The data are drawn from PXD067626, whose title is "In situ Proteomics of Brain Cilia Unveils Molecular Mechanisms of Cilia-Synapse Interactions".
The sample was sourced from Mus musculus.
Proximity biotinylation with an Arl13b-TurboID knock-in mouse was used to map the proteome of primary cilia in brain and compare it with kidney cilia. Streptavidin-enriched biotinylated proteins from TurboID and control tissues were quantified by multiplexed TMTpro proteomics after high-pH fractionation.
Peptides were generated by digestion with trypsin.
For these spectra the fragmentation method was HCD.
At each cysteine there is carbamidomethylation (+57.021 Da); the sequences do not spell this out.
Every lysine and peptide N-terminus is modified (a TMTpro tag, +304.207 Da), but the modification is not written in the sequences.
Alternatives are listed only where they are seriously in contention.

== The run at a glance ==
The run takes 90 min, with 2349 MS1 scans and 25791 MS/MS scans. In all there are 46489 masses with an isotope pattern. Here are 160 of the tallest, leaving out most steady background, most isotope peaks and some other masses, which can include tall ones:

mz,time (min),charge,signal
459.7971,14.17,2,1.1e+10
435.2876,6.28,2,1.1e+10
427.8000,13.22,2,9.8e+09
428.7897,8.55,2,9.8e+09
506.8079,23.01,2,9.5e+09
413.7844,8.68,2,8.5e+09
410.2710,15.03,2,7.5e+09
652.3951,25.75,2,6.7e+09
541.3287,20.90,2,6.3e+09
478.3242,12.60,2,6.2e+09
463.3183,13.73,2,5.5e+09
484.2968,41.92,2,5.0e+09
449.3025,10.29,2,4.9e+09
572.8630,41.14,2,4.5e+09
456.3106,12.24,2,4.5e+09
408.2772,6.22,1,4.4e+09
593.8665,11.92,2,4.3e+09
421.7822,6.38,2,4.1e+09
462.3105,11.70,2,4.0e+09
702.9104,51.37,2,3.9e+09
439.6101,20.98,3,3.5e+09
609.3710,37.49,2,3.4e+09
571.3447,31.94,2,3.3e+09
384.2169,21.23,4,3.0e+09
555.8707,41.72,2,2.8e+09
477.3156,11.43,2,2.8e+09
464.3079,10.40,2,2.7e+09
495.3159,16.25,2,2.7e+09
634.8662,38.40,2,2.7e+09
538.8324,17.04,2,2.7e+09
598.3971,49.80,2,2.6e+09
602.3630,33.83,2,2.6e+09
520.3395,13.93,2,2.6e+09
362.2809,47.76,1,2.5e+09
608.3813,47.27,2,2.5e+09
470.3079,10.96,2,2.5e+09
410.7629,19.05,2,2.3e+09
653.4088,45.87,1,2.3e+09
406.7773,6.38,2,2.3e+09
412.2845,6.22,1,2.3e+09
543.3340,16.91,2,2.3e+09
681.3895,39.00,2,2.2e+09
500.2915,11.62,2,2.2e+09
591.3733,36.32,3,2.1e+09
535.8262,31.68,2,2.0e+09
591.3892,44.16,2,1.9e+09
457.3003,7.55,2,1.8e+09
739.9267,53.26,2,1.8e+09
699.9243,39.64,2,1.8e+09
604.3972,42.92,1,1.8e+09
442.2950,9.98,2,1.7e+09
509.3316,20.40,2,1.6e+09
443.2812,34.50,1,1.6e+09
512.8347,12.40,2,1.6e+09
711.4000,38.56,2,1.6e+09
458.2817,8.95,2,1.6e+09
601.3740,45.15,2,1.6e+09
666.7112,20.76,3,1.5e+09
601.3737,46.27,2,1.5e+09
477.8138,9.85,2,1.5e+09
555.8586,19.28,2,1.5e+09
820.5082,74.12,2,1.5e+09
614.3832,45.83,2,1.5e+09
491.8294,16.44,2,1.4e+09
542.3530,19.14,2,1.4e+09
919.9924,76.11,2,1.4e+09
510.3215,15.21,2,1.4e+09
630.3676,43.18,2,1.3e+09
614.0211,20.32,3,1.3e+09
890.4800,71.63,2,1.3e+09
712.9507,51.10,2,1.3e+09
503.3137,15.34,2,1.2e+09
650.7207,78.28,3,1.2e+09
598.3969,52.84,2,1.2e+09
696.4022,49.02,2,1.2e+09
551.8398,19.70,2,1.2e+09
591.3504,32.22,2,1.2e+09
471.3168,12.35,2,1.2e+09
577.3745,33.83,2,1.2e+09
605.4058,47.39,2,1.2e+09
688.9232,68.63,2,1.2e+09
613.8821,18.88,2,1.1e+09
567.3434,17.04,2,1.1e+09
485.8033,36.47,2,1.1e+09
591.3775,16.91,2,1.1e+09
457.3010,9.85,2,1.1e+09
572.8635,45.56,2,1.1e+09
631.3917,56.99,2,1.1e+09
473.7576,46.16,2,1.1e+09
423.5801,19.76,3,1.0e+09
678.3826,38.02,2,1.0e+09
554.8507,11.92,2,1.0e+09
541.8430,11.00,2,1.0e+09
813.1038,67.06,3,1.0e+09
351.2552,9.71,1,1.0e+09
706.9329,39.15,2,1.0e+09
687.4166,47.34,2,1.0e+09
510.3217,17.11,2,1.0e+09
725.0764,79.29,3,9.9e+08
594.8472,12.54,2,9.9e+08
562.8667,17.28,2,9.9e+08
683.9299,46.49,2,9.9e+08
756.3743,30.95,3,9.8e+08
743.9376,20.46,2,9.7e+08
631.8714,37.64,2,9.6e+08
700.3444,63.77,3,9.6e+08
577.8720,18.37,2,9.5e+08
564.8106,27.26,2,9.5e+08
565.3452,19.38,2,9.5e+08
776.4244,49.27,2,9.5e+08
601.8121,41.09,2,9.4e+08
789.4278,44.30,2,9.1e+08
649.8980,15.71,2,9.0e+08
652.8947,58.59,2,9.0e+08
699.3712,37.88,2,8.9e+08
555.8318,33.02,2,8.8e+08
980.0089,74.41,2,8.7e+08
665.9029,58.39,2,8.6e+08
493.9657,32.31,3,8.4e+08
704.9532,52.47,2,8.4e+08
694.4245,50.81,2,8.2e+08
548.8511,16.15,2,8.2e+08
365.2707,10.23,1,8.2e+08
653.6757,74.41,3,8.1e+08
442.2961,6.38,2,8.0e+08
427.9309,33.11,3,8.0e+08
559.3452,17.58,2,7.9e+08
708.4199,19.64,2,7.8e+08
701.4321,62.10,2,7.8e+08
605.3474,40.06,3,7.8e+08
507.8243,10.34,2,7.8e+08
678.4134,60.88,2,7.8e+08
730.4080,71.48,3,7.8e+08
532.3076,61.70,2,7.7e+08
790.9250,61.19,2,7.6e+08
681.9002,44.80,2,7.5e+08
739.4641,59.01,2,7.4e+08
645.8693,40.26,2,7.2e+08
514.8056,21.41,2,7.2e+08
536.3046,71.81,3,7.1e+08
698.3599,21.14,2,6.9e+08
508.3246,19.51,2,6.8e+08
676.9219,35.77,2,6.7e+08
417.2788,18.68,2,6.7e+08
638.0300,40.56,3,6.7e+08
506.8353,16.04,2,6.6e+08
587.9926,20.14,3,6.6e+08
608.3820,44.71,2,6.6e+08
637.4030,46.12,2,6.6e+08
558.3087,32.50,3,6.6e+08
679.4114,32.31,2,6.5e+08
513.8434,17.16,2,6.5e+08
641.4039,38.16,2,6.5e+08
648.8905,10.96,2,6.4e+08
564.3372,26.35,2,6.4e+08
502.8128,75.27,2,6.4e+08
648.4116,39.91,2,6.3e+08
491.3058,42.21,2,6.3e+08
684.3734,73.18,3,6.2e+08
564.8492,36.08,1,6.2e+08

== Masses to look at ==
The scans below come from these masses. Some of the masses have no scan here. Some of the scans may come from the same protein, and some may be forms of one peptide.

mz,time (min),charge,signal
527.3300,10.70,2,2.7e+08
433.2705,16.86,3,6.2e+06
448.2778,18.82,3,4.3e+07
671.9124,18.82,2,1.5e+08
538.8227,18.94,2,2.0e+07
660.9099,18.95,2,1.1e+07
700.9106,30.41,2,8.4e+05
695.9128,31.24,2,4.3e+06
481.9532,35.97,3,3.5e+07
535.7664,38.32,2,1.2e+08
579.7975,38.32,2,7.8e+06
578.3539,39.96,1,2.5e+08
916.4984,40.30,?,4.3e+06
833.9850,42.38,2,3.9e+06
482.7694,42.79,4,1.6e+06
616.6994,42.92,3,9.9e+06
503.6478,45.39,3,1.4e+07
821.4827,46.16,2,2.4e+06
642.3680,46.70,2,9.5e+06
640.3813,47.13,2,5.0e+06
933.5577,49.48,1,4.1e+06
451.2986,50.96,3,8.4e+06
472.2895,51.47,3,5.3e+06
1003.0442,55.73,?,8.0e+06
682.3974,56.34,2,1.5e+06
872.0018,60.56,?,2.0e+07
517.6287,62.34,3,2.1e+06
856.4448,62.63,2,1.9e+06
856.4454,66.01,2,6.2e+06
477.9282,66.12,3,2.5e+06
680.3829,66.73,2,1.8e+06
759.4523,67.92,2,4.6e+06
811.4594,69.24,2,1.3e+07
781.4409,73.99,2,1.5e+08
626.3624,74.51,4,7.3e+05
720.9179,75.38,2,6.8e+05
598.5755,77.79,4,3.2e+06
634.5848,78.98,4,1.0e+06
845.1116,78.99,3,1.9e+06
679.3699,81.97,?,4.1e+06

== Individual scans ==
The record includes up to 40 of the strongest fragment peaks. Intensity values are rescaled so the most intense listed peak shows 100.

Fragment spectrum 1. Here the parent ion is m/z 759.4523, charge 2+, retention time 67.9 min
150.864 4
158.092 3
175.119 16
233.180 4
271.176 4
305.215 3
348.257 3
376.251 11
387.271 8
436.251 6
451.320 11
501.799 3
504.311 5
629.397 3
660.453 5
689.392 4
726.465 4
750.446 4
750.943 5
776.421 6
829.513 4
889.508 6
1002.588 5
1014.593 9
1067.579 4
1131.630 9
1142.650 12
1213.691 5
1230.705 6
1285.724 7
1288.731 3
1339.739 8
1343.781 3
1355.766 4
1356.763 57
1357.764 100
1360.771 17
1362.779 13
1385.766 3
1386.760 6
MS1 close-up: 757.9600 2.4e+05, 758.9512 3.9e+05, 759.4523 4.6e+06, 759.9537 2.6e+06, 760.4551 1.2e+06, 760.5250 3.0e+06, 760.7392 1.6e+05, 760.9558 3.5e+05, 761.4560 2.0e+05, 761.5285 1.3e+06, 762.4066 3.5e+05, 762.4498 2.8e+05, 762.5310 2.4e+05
What each peak is:
175.119: y1
1142.650: y10
376.251: b1
1131.630: b8
1014.593: y9
387.271: y3
889.508: b6
776.421: b5
1230.705: b9
1002.588: b7
750.943: prec-NH3 2+
504.311: b2
689.392: b4
829.513: y7
750.446: prec-H2O 2+
271.176: y2-NH3
1343.781: b10
629.397: y5
348.257: a1
305.215: intact tag
158.092: y1-NH3
Rank 1: AQGQSILEVLR
Reliability: 99%
Protein: Zinc finger ZZ-type and EF-hand domain-containing protein 1 (Zzef1, Q5SSH7)

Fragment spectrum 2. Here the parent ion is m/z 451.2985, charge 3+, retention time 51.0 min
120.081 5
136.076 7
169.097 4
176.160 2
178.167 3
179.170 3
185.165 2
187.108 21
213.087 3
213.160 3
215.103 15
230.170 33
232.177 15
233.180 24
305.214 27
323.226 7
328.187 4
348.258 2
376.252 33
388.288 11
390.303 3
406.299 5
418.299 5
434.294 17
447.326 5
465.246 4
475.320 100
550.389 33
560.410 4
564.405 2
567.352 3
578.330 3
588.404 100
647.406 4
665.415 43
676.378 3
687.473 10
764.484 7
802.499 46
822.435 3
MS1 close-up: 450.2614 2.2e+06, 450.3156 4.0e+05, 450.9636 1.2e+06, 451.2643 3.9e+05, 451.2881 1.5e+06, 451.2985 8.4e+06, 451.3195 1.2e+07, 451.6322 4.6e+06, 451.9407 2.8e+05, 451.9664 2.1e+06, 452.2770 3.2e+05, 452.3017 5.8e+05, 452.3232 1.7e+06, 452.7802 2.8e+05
What each peak is:
475.320: b2
588.404: b3
802.499: b5
665.415: y3
550.389: y2
376.252: b1
305.214: intact tag
187.108: int(VD-CO)
434.294: y1-NH3
215.103: int(VD)
687.473: b4
764.484: y4
447.326: a2
328.187: int(IVD)
647.406: y3-H2O
560.410: a3
213.160: int(VI)
185.165: int(VI-CO)
348.258: a1
Rank 1: AVIVDVK
Reliability: 95%
Protein: Zinc finger ZZ-type and EF-hand domain-containing protein 1 (Zzef1, Q5SSH7)

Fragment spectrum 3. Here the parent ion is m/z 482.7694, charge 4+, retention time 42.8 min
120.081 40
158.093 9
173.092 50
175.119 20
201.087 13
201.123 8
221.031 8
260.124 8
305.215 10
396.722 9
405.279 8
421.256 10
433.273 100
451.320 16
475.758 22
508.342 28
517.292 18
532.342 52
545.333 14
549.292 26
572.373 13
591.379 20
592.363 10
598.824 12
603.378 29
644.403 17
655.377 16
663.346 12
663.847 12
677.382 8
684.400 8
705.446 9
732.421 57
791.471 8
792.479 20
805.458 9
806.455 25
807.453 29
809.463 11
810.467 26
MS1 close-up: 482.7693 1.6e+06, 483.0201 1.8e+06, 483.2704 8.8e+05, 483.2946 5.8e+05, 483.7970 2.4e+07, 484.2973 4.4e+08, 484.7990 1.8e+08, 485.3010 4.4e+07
What each peak is:
433.273: b1
732.421: b4
532.342: b2
173.092: int(AE-CO)
120.081: imm F
603.378: b3
508.342: y2
549.292: y7 2+
475.758: y6 2+
591.379: y3-CH4SO
517.292: y7-CH4SO 2+
655.377: y3
451.320: y1
201.087: int(AE)
663.847: y9 2+ isotope
663.346: y9 2+
598.824: y8 2+
305.215: intact tag
396.722: y4 2+
405.279: a1
Rank 1: QVAEVFTGHM[Oxidation]GK
Reliability: 99%
Protein: ATP synthase F(1) complex catalytic subunit beta, mitochondrial (Atp5f1b, P56480)

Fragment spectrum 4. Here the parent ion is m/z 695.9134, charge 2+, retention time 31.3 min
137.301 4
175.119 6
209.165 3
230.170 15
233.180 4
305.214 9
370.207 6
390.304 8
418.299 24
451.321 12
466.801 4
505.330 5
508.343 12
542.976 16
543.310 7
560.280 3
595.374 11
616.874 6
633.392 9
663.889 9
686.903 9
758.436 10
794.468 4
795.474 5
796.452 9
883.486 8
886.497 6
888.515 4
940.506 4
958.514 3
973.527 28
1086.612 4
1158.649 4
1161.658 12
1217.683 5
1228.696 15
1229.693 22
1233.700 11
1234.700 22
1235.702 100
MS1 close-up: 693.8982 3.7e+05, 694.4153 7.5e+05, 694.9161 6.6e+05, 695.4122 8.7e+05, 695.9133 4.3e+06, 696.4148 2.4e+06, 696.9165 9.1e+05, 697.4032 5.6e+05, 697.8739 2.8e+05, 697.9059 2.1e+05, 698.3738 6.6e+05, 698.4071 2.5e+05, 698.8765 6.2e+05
What each peak is:
973.527: y6
418.299: b1
508.343: y2
451.321: y1
595.374: y3
758.436: y4
796.452: b4
305.214: intact tag
633.392: b3
686.903: prec-H2O 2+
390.304: a1
883.486: b5
886.497: y5
505.330: b2
940.506: b6
Rank 1: ISQYSGK
Reliability: 70%
Alternative assignments: LSQYSGK (30%)
Protein: Zinc finger ZZ-type and EF-hand domain-containing protein 1 (Zzef1, Q5SSH7) (or a close relative)

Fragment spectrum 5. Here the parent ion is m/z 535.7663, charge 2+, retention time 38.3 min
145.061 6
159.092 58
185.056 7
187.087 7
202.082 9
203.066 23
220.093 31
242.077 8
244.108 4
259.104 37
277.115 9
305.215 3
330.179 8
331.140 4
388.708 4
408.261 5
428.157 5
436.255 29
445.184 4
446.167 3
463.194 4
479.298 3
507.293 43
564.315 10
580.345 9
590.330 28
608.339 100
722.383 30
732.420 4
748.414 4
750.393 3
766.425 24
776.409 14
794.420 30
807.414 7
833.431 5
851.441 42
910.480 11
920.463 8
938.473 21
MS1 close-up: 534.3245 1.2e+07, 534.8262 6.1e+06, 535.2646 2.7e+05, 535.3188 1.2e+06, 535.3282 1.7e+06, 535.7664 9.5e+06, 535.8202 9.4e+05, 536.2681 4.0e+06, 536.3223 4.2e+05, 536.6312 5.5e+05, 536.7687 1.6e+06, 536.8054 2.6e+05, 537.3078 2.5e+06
What each peak is:
608.339: b3
159.092: imm W
507.293: b2
851.441: b5
259.104: y3-H2O
220.093: y2
794.420: b4
436.255: b1
590.330: b3-H2O
766.425: a4
203.066: y2-NH3
938.473: b6
776.409: b4-H2O
910.480: a6
202.082: y2-H2O
277.115: y3
580.345: a3
920.463: b6-H2O
145.061: int(GS)
833.431: b5-H2O
408.261: a1
445.184: y4-H2O
244.108: int(WG)
331.140: int(WGS)
463.194: y4
305.215: intact tag
446.167: y4-NH3
479.298: a2
Rank 1: MATWGSN
Reliability: 99%
Protein: Glutathione S-transferase Mu 7 (Gstm7, Q80W21)

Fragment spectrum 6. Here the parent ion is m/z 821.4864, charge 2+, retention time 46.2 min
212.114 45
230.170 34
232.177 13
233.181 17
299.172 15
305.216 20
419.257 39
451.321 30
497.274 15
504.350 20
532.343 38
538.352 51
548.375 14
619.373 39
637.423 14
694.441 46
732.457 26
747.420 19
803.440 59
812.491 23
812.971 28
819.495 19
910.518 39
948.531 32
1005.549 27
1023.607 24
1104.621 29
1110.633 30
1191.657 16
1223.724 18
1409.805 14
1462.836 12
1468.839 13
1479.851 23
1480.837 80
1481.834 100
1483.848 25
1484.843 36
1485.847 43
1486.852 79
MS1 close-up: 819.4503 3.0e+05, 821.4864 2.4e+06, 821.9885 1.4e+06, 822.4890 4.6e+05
What each peak is:
538.352: y2
694.441: y4
419.257: b1
619.373: b3
910.518: y6
532.343: b2
948.531: b6
451.321: y1
1110.633: y8
1104.621: b8
812.971: prec-NH3 2+
1005.549: b7
732.457: b4
1023.607: y7
812.491: prec-H2O 2+
305.216: intact tag
504.350: a2
819.495: b5
1223.724: y9
1191.657: b9
637.423: y3
Rank 1: NLSLSEGVSK
Reliability: 99%
Protein: Krev interaction trapped protein 1 (Krit1, Q6S5J6)

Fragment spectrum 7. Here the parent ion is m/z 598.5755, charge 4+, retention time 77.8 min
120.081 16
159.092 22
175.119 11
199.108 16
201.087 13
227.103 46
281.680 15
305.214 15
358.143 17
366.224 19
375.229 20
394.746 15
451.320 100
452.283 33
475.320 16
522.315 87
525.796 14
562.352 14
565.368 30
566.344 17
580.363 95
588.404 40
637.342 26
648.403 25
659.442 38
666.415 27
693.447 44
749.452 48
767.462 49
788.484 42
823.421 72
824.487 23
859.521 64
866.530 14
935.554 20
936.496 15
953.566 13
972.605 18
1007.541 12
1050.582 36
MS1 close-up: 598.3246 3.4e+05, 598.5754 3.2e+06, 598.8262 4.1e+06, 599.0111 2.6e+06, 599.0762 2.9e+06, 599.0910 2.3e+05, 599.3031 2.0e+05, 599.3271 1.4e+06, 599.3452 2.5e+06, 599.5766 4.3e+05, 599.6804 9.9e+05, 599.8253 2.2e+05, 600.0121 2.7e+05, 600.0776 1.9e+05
What each peak is:
451.320: y1
580.363: y2
767.462: b4
749.452: b4-H2O
227.103: int(PE)
693.447: y3
1050.582: y6
452.283: b1
565.368: b2
666.415: b3
648.403: b3-H2O
824.487: y4
935.554: b6-H2O
358.143: int(PEM)
199.108: int(PE-CO)
120.081: imm F
305.214: intact tag
936.496: y5-NH3
281.680: y2-H2O 2+
525.796: y6 2+
866.530: b5
562.352: y2-H2O
953.566: b6
Rank 1: FLTTVSMEQPEMLEK
Reliability: 99%
Protein: Glutathione S-transferase kappa 1 (Gstk1, Q9DCM2)

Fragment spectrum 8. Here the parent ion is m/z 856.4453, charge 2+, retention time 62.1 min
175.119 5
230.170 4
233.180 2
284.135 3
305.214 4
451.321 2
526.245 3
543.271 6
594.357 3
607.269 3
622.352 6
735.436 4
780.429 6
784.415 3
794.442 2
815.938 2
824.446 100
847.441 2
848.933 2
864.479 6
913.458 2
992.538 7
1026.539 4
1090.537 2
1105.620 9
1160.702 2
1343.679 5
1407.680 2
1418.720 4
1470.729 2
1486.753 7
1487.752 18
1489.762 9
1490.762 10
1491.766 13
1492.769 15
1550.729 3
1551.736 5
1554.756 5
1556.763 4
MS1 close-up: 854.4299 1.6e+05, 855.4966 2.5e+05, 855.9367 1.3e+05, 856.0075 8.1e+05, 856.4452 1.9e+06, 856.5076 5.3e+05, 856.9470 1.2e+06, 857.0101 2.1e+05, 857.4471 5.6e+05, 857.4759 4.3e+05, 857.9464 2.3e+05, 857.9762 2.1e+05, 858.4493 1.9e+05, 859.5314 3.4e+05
What each peak is:
824.446: prec-CH4SO 2+
1105.620: b7
992.538: b6
622.352: b3
864.479: b5
543.271: y5-CH4SO
175.119: y1
305.214: intact tag
735.436: b4
1026.539: y9-CH4SO
594.357: a3
607.269: y5
784.415: y7-CH4SO
913.458: y8-CH4SO
847.441: prec-H2O 2+
1090.537: y9
Rank 1: PGYLEQLPGM[Oxidation]MR
Reliability: 45%
Alternative assignments: PGYLEQLPGMM[Oxidation]R (40%); PGYLEQLP[Oxidation]GMMR (15%)
Protein: Glutathione S-transferase Mu 7 (Gstm7, Q80W21)

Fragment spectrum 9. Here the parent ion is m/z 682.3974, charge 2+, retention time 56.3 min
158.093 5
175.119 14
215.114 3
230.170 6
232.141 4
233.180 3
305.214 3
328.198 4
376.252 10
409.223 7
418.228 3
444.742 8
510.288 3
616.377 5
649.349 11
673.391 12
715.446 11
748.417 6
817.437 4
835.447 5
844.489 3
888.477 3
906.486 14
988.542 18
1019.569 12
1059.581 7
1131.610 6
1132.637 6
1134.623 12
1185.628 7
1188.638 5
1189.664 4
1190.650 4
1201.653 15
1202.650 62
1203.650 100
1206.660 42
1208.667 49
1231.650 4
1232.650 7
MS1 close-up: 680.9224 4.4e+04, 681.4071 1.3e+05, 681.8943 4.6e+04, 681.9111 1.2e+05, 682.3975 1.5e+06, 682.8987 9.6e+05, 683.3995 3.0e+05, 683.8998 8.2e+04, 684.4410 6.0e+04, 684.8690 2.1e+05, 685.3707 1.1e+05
What each peak is:
988.542: y10
175.119: y1
906.486: b7
1019.569: b8
673.391: prec-H2O 2+
649.349: b4
715.446: y7
376.252: b1
748.417: b5
835.447: b6
616.377: y6
158.093: y1-NH3
328.198: y3-NH3
817.437: b6-H2O
232.141: y2
215.114: y2-NH3
305.214: intact tag
844.489: y8
888.477: b7-H2O
Rank 1: AGSEVSALLGR
Reliability: 99%
Protein: ATP synthase F(1) complex catalytic subunit beta, mitochondrial (Atp5f1b, P56480)

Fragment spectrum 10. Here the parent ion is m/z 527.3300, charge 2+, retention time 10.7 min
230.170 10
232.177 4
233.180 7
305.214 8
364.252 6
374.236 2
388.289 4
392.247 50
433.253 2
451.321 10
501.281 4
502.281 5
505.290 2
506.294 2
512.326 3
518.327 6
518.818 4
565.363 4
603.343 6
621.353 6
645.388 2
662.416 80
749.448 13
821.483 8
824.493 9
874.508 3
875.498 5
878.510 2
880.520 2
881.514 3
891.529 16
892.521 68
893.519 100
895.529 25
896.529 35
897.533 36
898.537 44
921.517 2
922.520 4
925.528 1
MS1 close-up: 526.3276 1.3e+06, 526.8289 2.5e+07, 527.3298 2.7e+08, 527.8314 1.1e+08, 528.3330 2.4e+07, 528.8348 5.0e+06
What each peak is: nothing assigned
Rank 1: no reliable match

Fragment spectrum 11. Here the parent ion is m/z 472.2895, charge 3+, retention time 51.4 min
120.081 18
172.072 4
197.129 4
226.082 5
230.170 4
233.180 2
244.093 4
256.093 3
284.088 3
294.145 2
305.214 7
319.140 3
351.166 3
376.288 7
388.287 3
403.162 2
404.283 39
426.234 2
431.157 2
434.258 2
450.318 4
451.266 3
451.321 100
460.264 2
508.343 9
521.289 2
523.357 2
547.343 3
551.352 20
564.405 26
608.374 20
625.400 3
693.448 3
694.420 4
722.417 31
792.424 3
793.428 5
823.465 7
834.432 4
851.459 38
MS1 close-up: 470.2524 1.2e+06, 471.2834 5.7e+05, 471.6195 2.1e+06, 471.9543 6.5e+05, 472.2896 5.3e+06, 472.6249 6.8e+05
What each peak is:
451.321: y1
404.283: b1
851.459: b5
722.417: b4
564.405: y2
551.352: b2
608.374: b3
120.081: imm F
823.465: a5
376.288: a1
305.214: intact tag
226.082: int(NE-H2O)
244.093: int(NE)
694.420: a4
172.072: int(GN)
834.432: b5-NH3
319.140: int(FGN)
693.448: y3
523.357: a2
Rank 1: VFGNEIK
Reliability: 99%
Protein: Nucleolin (Ncl, P09405)

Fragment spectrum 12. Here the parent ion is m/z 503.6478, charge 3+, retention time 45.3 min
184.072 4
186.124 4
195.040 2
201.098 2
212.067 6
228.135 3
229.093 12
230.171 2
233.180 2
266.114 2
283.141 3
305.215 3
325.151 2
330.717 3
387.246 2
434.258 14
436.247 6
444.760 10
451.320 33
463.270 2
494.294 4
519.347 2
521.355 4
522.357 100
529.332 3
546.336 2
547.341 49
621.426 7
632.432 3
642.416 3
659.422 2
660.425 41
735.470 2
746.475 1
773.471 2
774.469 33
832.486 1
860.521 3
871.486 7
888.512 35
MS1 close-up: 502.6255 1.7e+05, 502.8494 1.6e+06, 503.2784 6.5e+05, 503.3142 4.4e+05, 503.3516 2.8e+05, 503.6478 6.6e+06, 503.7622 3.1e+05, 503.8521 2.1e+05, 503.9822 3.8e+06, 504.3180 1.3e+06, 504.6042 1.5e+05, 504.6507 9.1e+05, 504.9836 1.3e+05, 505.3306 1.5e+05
What each peak is:
522.357: y2
547.341: b2
660.425: b3
888.512: b5
774.469: b4
451.320: y1
434.258: b1
229.093: int(NN)
871.486: b5-NH3
621.426: y3
860.521: a5
529.332: b2-H2O
632.432: a3
228.135: int(IN)
305.215: intact tag
642.416: b3-H2O
735.470: y4
519.347: a2
201.098: int(NN-CO)
832.486: y5-NH3
746.475: a4
Rank 1: ELINNVAK
Reliability: 99%
Protein: ATP synthase F(1) complex catalytic subunit beta, mitochondrial (Atp5f1b, P56480)

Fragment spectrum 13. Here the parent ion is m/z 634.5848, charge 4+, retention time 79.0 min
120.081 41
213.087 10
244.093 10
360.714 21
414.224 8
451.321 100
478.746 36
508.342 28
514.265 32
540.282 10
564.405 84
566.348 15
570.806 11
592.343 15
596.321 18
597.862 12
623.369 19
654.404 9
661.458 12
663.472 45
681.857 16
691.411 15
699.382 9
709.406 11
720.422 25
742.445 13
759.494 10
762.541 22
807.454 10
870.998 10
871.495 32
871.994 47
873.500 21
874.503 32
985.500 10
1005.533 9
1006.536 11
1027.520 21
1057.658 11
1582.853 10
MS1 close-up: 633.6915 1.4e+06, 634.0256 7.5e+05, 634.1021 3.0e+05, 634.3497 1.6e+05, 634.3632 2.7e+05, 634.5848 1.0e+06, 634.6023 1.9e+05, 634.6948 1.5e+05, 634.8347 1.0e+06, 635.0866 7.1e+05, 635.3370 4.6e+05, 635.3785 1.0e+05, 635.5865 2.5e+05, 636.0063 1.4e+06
What each peak is:
451.321: y1
120.081: imm F
508.342: y2
720.422: y4
360.714: y4 2+
623.369: y3
691.411: b3
592.343: b2
1006.536: b7 isotope
244.093: int(GEG)
807.454: y5
1005.533: b7
Rank 1: WTVGEGALN[Deamidated]EFAFSPDGK isolated at M+1
Reliability: 65%
Alternative assignments: WTVGEGALNEFAFSPDGK isolated at M+2 (20%)
Protein: WD repeat-containing protein 20 (Wdr20, Q9D5R2)

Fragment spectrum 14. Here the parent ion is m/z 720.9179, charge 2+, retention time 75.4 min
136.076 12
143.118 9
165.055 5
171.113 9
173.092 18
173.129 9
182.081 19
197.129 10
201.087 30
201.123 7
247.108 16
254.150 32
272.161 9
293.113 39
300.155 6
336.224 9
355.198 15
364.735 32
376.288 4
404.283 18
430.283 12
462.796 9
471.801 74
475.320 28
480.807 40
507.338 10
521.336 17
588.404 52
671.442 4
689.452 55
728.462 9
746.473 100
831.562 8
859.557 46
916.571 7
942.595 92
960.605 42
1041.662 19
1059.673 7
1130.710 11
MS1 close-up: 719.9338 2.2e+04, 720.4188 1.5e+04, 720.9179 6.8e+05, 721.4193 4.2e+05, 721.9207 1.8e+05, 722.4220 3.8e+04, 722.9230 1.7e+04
What each peak is:
746.473: b5
942.595: b7-H2O
689.452: b4
588.404: b3
859.557: b6
960.605: b7
293.113: y2-H2O
254.150: int(LTG-H2O)
201.087: int(AE)
475.320: b2
1041.662: b8-H2O
182.081: y1
173.092: int(AE-CO)
404.283: b1
136.076: imm Y
1130.710: b9
171.113: int(GL)
272.161: int(LTG)
173.129: int(TV-CO)
728.462: b5-H2O
143.118: int(GL-CO)
831.562: a6
1059.673: b8
201.123: int(TV)
300.155: int(VAE)
671.442: b4-H2O
376.288: a1
Rank 1: VALTGLTVAEY
Reliability: 99%
Protein: ATP synthase F(1) complex catalytic subunit beta, mitochondrial (Atp5f1b, P56480)

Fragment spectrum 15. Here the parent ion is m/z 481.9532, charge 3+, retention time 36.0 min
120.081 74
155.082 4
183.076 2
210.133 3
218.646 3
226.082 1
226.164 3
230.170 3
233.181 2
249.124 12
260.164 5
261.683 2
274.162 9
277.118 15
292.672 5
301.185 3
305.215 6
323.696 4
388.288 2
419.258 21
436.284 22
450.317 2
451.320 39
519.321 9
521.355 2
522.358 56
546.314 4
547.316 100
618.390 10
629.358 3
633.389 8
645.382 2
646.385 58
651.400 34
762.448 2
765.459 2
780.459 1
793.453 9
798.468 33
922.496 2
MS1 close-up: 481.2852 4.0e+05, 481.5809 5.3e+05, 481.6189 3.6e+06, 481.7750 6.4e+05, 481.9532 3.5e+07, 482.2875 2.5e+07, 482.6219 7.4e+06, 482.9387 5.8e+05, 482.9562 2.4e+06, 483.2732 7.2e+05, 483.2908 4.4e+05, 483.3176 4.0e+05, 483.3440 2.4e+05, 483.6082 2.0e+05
What each peak is:
547.316: b2
120.081: imm F
646.385: b3
522.358: y2
451.320: y1
651.400: y3
798.468: y4
419.258: b1
277.118: int(FE)
249.124: int(FE-CO)
618.390: a3
793.453: b4
519.321: a2
633.389: y3-H2O
305.215: intact tag
629.358: b3-NH3
226.164: y1 2+
922.496: b5
261.683: y2 2+
765.459: a4
780.459: y4-H2O
Rank 1: NQVFEAK
Reliability: 99%
Protein: Glutathione S-transferase Mu 7 (Gstm7, Q80W21)

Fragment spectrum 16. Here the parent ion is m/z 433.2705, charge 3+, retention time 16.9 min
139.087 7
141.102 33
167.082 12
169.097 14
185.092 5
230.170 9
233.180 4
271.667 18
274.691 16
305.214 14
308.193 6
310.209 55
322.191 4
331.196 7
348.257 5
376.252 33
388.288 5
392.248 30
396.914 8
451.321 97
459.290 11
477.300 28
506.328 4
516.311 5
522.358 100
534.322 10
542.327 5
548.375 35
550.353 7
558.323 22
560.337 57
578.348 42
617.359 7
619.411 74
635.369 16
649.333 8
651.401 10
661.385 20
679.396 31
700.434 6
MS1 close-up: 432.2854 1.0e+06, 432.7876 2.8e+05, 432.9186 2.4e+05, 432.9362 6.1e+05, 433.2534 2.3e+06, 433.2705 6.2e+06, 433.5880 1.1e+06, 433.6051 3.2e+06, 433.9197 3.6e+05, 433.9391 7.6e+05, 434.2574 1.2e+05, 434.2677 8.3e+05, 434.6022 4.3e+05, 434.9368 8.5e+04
What each peak is:
522.358: y2
451.321: y1
619.411: y3
560.337: b3-H2O
310.209: y3 2+
578.348: b3
141.102: int(PA-CO)
376.252: b1
679.396: b4
477.300: b2
661.385: b4-H2O
305.214: intact tag
169.097: int(PA)
459.290: b2-H2O
651.401: a4
550.353: a3
348.257: a1
Rank 1: ATTTPAK
Reliability: 98%
Protein: Nucleolin (Ncl, P09405)

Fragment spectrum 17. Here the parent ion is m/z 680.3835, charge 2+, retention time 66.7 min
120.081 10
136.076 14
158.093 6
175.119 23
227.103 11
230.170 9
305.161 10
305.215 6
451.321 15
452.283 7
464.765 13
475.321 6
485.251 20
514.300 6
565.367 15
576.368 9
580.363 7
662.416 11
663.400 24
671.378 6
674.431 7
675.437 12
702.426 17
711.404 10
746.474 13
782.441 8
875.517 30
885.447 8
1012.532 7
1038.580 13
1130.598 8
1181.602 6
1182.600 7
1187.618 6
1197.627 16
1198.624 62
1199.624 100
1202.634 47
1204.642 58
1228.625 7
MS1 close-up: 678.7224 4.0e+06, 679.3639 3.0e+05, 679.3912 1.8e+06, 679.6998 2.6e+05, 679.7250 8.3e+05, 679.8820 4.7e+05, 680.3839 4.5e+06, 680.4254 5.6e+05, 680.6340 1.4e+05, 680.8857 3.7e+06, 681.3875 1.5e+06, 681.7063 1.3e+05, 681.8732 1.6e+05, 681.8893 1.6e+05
What each peak is:
875.517: b6
175.119: y1
485.251: y3
136.076: imm Y
746.474: b5
1038.580: b7
675.437: b4
305.161: y2-NH3
120.081: imm F
576.368: b3
885.447: y7
475.321: b2
158.093: y1-NH3
671.378: prec-H2O 2+
305.215: intact tag
Rank 1: GLTVAEYFR
Reliability: 99%
Protein: ATP synthase F(1) complex catalytic subunit beta, mitochondrial (Atp5f1b, P56480)

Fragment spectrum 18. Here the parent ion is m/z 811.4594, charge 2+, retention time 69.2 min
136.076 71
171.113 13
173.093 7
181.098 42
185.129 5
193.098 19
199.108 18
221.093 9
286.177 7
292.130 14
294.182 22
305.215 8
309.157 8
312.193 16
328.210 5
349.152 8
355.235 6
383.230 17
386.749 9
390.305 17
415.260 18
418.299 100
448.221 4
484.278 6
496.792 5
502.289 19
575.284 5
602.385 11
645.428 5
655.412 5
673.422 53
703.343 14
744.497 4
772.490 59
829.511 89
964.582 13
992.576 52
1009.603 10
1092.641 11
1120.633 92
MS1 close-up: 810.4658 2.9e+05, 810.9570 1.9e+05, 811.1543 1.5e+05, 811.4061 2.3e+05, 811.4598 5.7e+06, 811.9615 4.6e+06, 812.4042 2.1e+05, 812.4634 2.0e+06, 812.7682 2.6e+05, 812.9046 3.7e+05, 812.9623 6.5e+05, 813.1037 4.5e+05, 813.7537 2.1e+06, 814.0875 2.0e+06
What each peak is:
418.299: b1
1120.633: b8
829.511: b6
136.076: imm Y
772.490: b5
673.422: b4
992.576: b7
181.098: int(PT-H2O)
294.182: int(PTL-H2O)
502.289: y5
193.098: int(GY-CO)
199.108: int(PT)
383.230: int(PTLA)
390.305: a1
312.193: int(PTL)
292.130: int(YQ)
171.113: int(AV)
964.582: a7
1092.641: a8
602.385: b3
221.093: int(GY)
305.215: intact tag
349.152: int(GYQ)
286.177: y3-H2O
173.093: y2-H2O
484.278: y5-H2O
185.129: int(LA)
655.412: b4-H2O
575.284: int(PSAVGY)
645.428: a4
744.497: a5
448.221: int(VGYQ)
Rank 1: IPSAVGYQPTLAT
Reliability: 99%
Protein: ATP synthase F(1) complex catalytic subunit beta, mitochondrial (Atp5f1b, P56480)

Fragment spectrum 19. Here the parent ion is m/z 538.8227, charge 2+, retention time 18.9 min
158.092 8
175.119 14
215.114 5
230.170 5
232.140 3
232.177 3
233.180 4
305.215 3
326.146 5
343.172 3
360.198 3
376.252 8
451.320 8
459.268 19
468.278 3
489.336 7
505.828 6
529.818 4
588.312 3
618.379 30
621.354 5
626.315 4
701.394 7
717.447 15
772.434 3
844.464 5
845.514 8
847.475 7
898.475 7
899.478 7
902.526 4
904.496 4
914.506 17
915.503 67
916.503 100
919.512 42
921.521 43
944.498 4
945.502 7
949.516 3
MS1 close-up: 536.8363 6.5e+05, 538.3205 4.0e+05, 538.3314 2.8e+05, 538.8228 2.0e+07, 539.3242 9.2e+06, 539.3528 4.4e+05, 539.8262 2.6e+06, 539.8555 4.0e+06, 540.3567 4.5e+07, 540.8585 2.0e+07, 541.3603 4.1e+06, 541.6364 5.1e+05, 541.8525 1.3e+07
What each peak is:
618.379: b3
459.268: y4
717.447: b4
175.119: y1
845.514: b5
376.252: b1
158.092: y1-NH3
701.394: y6
489.336: b2
215.114: y2-NH3
902.526: b6
529.818: prec-H2O 2+
343.172: y3-NH3
232.140: y2
360.198: y3
305.215: intact tag
588.312: y5
Rank 1: ALEVQGR
Reliability: 99%
Protein: ATP synthase F(1) complex catalytic subunit beta, mitochondrial (Atp5f1b, P56480)

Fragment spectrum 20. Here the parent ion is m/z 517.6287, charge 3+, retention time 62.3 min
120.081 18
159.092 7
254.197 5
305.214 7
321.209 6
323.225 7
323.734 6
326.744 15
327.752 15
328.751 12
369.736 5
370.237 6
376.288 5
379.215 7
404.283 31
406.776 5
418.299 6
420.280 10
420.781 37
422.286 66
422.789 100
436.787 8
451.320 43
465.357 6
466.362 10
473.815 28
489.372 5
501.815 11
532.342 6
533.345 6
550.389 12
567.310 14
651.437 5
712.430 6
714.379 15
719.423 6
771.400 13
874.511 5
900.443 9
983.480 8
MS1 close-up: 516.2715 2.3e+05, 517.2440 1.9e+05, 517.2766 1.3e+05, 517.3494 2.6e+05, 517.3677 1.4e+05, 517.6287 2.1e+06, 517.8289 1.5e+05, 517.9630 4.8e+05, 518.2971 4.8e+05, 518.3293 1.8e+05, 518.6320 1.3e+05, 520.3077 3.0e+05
What each peak is:
451.320: y1
120.081: imm F
714.379: b3
567.310: b2
771.400: b4
550.389: y2
900.443: b5
983.480: b6-H2O
305.214: intact tag
651.437: y3
Rank 1: DFFGETVK
Reliability: 99%
Protein: Glutathione S-transferase kappa 1 (Gstk1, Q9DCM2)

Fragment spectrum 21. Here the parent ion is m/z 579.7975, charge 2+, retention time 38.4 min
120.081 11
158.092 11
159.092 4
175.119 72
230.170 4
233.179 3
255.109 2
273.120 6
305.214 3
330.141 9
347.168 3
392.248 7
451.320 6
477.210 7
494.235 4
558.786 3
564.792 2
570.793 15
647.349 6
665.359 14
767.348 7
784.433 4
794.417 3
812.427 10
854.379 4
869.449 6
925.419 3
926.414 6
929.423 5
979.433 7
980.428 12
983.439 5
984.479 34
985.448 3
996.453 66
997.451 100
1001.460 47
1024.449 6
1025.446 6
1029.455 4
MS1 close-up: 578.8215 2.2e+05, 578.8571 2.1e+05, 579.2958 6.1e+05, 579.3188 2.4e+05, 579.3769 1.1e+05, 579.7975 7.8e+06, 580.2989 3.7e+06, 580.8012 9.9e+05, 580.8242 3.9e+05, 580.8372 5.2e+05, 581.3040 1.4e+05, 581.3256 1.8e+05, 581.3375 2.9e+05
What each peak is:
175.119: y1
984.479: b6
570.793: prec-H2O 2+
665.359: b3
158.092: y1-NH3
120.081: imm F
812.427: b4
330.141: y3-NH3
767.348: y6
477.210: y4-NH3
392.248: b1
869.449: b5
273.120: y2-NH3
647.349: b3-H2O
494.235: y4
159.092: imm W
784.433: a4
347.168: y3
794.417: b4-H2O
305.214: intact tag
Rank 1: SWSFGDR
Reliability: 85%
Protein: Potassium voltage-gated channel subfamily KQT member 2 (Kcnq2, Q9Z351)

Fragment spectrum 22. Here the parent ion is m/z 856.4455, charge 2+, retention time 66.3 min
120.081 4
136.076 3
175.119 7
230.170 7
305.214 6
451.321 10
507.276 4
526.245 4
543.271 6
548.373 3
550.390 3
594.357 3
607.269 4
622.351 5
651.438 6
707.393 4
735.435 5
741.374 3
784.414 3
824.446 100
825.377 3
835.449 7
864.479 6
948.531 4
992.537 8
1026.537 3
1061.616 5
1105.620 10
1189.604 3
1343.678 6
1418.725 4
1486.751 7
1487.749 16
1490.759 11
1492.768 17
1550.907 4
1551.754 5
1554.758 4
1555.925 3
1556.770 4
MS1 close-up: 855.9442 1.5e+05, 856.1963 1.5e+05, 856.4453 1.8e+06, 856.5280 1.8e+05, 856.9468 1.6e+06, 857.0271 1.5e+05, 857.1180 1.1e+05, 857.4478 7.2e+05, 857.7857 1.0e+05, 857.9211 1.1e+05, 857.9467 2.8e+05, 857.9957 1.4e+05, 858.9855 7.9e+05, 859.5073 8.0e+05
What each peak is:
824.446: prec-CH4SO 2+
1105.620: b7
992.537: b6
175.119: y1
305.214: intact tag
864.479: b5
543.271: y5-CH4SO
622.351: b3
735.435: b4
607.269: y5
594.357: a3
1026.537: y9-CH4SO
136.076: imm Y
1189.604: y10-CH4SO
784.414: y7-CH4SO
Rank 1: PGYLEQLPGM[Oxidation]MR
Reliability: 45%
Alternative assignments: PGYLEQLPGMM[Oxidation]R (40%); PGYLEQLP[Oxidation]GMMR (15%)
Protein: Glutathione S-transferase Mu 7 (Gstm7, Q80W21)

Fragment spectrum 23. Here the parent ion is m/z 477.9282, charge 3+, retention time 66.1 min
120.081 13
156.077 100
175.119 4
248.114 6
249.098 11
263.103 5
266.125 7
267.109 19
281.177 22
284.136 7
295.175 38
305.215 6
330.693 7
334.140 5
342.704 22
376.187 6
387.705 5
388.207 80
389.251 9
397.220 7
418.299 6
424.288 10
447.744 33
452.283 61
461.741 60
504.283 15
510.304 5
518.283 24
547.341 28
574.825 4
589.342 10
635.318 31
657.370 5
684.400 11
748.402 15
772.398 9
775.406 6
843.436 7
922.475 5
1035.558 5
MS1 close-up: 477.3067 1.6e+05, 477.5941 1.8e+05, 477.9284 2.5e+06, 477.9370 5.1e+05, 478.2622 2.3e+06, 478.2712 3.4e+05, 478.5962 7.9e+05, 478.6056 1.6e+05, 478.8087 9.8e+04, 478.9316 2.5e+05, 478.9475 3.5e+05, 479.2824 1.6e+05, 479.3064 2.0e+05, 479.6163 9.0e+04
What each peak is:
156.077: y1
388.207: b4 2+
452.283: b1
461.741: b5 2+
295.175: b2 2+
518.283: b6 2+
267.109: y2-NH3
120.081: imm F
424.288: a1
589.342: b2
772.398: y6
266.125: y2-H2O
397.220: y3
330.693: b3 2+
843.436: y7
284.136: y2
376.187: int(DFL)
305.215: intact tag
775.406: b4
922.475: b5
657.370: y5
1035.558: b6
263.103: int(DF)
334.140: int(ADF)
510.304: y4
574.825: b7 2+
Rank 1: FHADFLLQH
Reliability: 99%
Protein: Serine hydrolase BPHL (Bphl, Q8R164)

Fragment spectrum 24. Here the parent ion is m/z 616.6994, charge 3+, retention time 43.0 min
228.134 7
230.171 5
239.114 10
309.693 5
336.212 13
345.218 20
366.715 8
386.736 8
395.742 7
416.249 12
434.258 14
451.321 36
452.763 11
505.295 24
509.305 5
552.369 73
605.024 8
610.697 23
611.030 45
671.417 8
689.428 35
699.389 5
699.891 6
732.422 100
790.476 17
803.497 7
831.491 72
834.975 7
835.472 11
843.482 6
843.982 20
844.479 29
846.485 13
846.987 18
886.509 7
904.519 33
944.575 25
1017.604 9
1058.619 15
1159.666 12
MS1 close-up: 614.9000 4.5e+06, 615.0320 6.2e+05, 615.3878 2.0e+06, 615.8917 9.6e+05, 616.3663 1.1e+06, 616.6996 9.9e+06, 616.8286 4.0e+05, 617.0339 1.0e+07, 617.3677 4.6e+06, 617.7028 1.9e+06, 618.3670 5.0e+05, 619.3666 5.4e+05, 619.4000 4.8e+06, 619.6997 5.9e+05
What each peak is:
732.422: b4
552.369: y2
831.491: b5
611.030: prec-NH3 3+
451.321: y1
689.428: y3
904.519: y5
944.575: b6
505.295: b2
610.697: prec-H2O 3+
345.218: y3 2+
790.476: y4
1058.619: b7
434.258: b1
336.212: y3-H2O 2+
1159.666: b8
452.763: y5 2+
239.114: int(TH)
1017.604: y6
386.736: y4-H2O 2+
671.417: y3-H2O
803.497: a5
395.742: y4 2+
886.509: y5-H2O
228.134: int(LN)
699.891: b10 2+ isotope
699.389: b10 2+
509.305: y6 2+
Rank 1: EALNVINTHTK
Reliability: 99%
Protein: Signal recognition particle subunit SRP72 (Srp72, F8VQC1)

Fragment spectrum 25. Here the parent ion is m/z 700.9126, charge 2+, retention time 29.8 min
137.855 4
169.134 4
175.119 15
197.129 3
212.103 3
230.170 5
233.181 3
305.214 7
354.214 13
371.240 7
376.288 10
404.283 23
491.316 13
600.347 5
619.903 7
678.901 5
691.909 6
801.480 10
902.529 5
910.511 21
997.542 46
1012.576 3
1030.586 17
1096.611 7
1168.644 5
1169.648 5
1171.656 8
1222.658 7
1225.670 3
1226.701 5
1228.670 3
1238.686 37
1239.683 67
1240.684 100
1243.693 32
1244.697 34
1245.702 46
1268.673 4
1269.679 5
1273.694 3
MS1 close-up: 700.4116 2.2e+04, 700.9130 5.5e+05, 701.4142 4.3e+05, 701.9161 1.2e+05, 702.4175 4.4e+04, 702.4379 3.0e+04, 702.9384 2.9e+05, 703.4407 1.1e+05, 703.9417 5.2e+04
What each peak is:
997.542: y9
404.283: b1
910.511: y8
1030.586: b7
175.119: y1
354.214: y3-NH3
491.316: b2
801.480: b5
376.288: a1
305.214: intact tag
371.240: y3
691.909: prec-H2O 2+
600.347: y5
1226.701: b9
902.529: b6
1012.576: b7-H2O
Rank 1: VSPNVTQPVR
Reliability: 99%
Protein: Polynucleotide 5'-hydroxyl-kinase NOL9 (Nol9, Q3TZX8)

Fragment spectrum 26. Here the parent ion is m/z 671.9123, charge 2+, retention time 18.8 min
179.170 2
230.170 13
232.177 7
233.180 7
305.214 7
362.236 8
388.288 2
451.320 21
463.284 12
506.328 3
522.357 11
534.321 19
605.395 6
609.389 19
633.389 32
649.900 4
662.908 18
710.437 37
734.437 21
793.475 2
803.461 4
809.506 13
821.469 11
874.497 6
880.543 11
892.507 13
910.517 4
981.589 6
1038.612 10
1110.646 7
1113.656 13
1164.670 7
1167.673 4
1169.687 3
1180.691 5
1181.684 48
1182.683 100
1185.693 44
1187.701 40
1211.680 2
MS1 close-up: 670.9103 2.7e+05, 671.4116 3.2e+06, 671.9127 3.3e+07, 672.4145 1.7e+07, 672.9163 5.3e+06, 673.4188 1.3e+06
What each peak is:
710.437: y4
633.389: b4
451.320: y1
734.437: b5
534.321: b3
609.389: y3
662.908: prec-H2O 2+
809.506: y5
892.507: b7
463.284: b2
522.357: y2
880.543: y6
821.469: b6
362.236: b1
305.214: intact tag
981.589: y7
605.395: a4
874.497: b7-H2O
803.461: b6-H2O
506.328: a3
793.475: a6
Rank 1: GTAVTSAK
Reliability: 99%
Protein: Serine hydrolase BPHL (Bphl, Q8R164)

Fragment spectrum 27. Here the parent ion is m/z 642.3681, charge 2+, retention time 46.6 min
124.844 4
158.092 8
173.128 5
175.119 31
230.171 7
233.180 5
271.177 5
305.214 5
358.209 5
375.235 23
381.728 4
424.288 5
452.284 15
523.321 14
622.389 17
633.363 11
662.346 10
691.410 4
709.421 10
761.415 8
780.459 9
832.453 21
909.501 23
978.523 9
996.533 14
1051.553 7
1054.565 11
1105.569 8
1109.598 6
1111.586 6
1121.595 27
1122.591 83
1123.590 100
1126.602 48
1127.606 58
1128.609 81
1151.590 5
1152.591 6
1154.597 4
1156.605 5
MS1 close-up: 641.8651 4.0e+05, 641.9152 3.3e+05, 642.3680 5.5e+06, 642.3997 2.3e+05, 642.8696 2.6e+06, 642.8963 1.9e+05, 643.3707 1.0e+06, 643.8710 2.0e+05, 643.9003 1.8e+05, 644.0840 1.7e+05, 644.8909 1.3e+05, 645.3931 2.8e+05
What each peak is:
175.119: y1
375.235: y3
909.501: b6
832.453: y8
622.389: b3
452.284: b1
996.533: b7
523.321: b2
633.363: prec-H2O 2+
662.346: y6
709.421: b4
780.459: b5
978.523: b7-H2O
158.092: y1-NH3
761.415: y7
424.288: a1
305.214: intact tag
271.177: y2-NH3
358.209: y3-NH3
691.410: b4-H2O
Rank 1: FAVSAESLR
Reliability: 99%
Protein: Cytoplasmic dynein 1 light intermediate chain 2 (Dync1li2, Q6PDL0)

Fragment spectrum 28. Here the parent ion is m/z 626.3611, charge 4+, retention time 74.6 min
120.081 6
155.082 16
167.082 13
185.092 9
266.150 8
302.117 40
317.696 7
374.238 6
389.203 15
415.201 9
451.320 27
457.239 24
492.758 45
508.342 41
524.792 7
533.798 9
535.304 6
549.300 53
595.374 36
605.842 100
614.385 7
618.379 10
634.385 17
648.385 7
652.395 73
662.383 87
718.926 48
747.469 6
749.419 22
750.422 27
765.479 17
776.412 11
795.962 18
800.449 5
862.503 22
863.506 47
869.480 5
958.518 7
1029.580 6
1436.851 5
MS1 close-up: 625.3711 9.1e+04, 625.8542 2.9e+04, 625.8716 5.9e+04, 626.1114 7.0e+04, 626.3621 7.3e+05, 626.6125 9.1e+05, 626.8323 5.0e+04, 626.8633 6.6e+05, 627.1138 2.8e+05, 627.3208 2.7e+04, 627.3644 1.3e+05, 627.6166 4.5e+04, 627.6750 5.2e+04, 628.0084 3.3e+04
What each peak is:
605.842: b9 2+
662.383: b10 2+
652.395: y4
549.300: b8 2+
718.926: b11 2+
492.758: b7 2+
508.342: y2
302.117: int(PGM[Oxidation])
595.374: y3
451.320: y1
457.239: b6 2+
795.962: b13 2+
765.479: y5
634.385: y4-H2O
155.082: int(PG)
776.412: b5
415.201: int(LPGM[Oxidation])
533.798: y8 2+
317.696: y4-H2O 2+
524.792: y8-H2O 2+
747.469: y5-H2O
374.238: y5-H2O 2+
1436.851: b11
869.480: b14 2+
Rank 1: VGEGEHAILLLPGM[Oxidation]LGSGK
Reliability: 99%
Protein: Serine hydrolase BPHL (Bphl, Q8R164)

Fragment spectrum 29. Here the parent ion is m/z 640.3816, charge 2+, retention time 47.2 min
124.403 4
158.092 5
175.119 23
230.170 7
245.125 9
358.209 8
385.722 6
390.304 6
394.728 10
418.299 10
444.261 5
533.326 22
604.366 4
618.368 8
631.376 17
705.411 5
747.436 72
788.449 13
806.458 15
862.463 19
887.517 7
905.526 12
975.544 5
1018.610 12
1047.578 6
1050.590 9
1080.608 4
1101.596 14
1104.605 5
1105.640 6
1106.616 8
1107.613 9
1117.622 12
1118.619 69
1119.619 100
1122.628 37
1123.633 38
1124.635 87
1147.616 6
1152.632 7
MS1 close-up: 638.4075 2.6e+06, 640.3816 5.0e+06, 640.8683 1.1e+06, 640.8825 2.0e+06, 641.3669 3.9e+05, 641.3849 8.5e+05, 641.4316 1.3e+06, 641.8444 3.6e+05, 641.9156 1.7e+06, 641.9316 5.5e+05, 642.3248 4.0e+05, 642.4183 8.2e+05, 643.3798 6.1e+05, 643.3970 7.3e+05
What each peak is:
747.436: y7
175.119: y1
533.326: b2
862.463: y8
631.376: prec-H2O 2+
806.458: b5
788.449: b5-H2O
905.526: b6
1018.610: b7
418.299: b1
245.125: y2-NH3
358.209: y3-NH3
887.517: b6-H2O
390.304: a1
1105.640: b8
705.411: b4
158.092: y1-NH3
604.366: b3
Rank 1: LDATTVLSR
Reliability: 99%
Protein: ATP synthase F(1) complex catalytic subunit beta, mitochondrial (Atp5f1b, P56480)

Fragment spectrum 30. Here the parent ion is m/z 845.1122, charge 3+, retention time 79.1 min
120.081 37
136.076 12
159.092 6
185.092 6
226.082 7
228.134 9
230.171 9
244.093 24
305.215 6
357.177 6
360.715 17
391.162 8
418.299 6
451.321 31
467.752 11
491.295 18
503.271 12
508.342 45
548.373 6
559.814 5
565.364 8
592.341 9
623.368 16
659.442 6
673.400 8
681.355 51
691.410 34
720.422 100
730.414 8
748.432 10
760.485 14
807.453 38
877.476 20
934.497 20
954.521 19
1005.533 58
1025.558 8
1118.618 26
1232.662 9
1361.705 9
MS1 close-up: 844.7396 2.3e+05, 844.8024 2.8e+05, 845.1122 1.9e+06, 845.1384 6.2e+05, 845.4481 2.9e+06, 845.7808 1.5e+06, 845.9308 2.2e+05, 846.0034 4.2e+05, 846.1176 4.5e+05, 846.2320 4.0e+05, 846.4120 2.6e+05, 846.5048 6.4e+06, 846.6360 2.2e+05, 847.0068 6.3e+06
What each peak is:
720.422: y4
1005.533: b7
508.342: y2
807.453: y5
120.081: imm F
691.410: b3
451.321: y1
1118.618: b8
244.093: int(NE)
877.476: b5
934.497: b6
954.521: y6
491.295: b1
360.715: y4 2+
623.368: y3
748.432: b4
228.134: int(LN)
592.341: b2
1232.662: b9
1361.705: b10
391.162: int(NEF)
1025.558: y7
673.400: b3-H2O
226.082: int(NE-H2O)
159.092: imm W
185.092: int(SP)
357.177: int(LNE)
305.215: intact tag
Rank 1: WTVGEGALNEFAFSPDGK
Reliability: 99%
Protein: WD repeat-containing protein 20 (Wdr20, Q9D5R2)

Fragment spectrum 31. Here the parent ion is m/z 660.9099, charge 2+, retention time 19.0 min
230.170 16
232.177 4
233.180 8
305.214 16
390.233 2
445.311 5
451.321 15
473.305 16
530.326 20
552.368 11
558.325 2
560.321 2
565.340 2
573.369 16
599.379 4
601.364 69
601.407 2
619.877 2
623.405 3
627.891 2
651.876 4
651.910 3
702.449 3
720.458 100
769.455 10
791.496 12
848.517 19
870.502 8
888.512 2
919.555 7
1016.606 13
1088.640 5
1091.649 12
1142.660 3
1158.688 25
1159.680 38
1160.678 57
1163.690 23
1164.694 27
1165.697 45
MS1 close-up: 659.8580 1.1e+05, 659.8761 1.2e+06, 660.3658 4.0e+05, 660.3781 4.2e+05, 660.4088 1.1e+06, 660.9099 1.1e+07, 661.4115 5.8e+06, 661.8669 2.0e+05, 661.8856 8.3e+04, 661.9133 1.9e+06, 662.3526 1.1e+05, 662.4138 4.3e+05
What each peak is:
720.458: y4
601.364: b4
530.326: b3
848.517: y6
473.305: b2
573.369: a4
305.214: intact tag
451.321: y1
791.496: y5
552.368: y2
769.455: b6
870.502: b7
919.555: y7
445.311: a2
702.449: y4-H2O
623.405: y3
651.910: prec-H2O 2+
Rank 1: PAGAPATK
Reliability: 99%
Protein: Signal recognition particle subunit SRP72 (Srp72, F8VQC1)

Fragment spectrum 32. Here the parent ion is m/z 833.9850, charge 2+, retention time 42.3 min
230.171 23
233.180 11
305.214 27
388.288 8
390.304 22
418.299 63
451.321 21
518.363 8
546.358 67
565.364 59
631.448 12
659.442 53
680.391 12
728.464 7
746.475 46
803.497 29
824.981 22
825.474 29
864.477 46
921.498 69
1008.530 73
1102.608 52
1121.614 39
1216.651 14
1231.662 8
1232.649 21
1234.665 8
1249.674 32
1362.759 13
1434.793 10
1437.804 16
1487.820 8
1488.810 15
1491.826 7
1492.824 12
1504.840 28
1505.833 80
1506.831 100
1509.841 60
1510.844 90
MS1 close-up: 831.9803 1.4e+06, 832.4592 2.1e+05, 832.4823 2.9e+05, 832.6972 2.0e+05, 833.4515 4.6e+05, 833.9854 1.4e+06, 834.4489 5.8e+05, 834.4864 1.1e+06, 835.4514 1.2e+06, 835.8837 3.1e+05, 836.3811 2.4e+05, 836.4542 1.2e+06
What each peak is:
1008.530: y7
921.498: y6
546.358: b2
418.299: b1
565.364: y2
659.442: b3
1102.608: b8
746.475: b4
864.477: y5
1121.614: y8
1249.674: y9
803.497: b5
825.474: prec-NH3 2+
305.214: intact tag
390.304: a1
824.981: prec-H2O 2+
451.321: y1
1232.649: y9-NH3
1216.651: b9
680.391: y3
631.448: a3
1231.662: y9-H2O
518.363: a2
728.464: b4-H2O
Rank 1: LQLSGPSDNK
Reliability: 99%
Protein: Protein FAM171A2 (Fam171a2, A2A699)

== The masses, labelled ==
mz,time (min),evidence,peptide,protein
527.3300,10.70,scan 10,unlabelled,-
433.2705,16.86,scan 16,ATTTPAK,Ncl
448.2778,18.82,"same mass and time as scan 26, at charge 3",GTAVTSAK,Bphl
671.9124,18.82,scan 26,GTAVTSAK,Bphl
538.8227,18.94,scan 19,ALEVQGR,Atp5f1b
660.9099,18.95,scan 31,PAGAPATK,Srp72
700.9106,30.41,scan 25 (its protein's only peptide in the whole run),VSPNVTQPVR,Nol9 (rests on one peptide)
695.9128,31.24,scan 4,ISQYSGK (I or L uncertain),Zzef1 (or a close relative)
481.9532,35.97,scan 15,NQVFEAK,Gstm7
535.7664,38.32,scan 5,MATWGSN,Gstm7
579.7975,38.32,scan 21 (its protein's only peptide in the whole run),SWSFGDR,Kcnq2 (rests on one peptide)
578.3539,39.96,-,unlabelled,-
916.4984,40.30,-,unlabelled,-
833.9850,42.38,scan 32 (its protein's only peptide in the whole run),LQLSGPSDNK,Fam171a2 (rests on one peptide)
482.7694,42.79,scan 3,QVAEVFTGHM[Oxidation]GK,Atp5f1b
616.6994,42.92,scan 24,EALNVINTHTK,Srp72
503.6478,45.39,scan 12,ELINNVAK,Atp5f1b
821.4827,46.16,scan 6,NLSLSEGVSK,Krit1
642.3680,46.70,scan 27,FAVSAESLR,Dync1li2
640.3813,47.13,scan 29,LDATTVLSR,Atp5f1b
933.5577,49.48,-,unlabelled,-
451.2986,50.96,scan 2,AVIVDVK,Zzef1
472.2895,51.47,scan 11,VFGNEIK,Ncl
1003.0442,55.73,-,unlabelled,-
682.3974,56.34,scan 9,AGSEVSALLGR,Atp5f1b
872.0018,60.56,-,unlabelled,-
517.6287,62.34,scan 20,DFFGETVK,Gstk1
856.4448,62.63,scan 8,PGYLEQLPGM[Oxidation]MR (site uncertain),Gstm7
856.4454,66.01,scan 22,PGYLEQLPGM[Oxidation]MR (site uncertain),Gstm7
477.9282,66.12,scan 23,FHADFLLQH,Bphl
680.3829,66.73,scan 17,GLTVAEYFR,Atp5f1b
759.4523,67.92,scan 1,AQGQSILEVLR,Zzef1
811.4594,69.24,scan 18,IPSAVGYQPTLAT,Atp5f1b
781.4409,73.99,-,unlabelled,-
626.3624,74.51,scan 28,VGEGEHAILLLPGM[Oxidation]LGSGK,Bphl
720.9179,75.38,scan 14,VALTGLTVAEY,Atp5f1b
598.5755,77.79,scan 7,FLTTVSMEQPEMLEK,Gstk1
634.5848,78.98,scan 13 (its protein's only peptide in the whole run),WTVGEGALN[Deamidated]EFAFSPDGK isolated at M+1 (uncertain),Wdr20 (rests on one peptide)
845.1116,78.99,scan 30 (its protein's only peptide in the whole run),WTVGEGALNEFAFSPDGK,Wdr20 (rests on one peptide)
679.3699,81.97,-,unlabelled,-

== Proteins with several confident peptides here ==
- Scans 1, 2 and 4: 3 peptides of Zinc finger ZZ-type and EF-hand domain-containing protein 1 (Zzef1, Q5SSH7). These scans cover residues 1013-1019, 1581-1591 and 2248-2254 of its 2924 residues. 1 of the peptides could also come from a close relative.
- Scans 3, 9, 12, 14, 17, 18, 19 and 29: 8 peptides of ATP synthase F(1) complex catalytic subunit beta, mitochondrial (Atp5f1b, P56480). These scans cover residues 85-91, 218-225, 282-294, 314-337, 379-387 and 469-480 of its 529 residues.
- Scans 5, 8, 15 and 22: 3 peptides of Glutathione S-transferase Mu 7 (Gstm7, Q80W21). These scans cover residues 125-136, 167-173 and 212-218 of its 218 residues.
- Scans 7 and 20: 2 peptides of Glutathione S-transferase kappa 1 (Gstk1, Q9DCM2). These scans cover residues 86-93 and 102-116 of its 226 residues.
- Scans 11 and 16: 2 peptides of Nucleolin (Ncl, P09405). These scans cover residues 56-62 and 373-379 of its 707 residues.
- Scans 23, 26 and 28: 3 peptides of Serine hydrolase BPHL (Bphl, Q8R164). These scans cover residues 36-43, 56-74 and 250-258 of its 291 residues.
- Scans 24 and 31: 2 peptides of Signal recognition particle subunit SRP72 (Srp72, F8VQC1). These scans cover residues 63-73 and 649-656 of its 671 residues.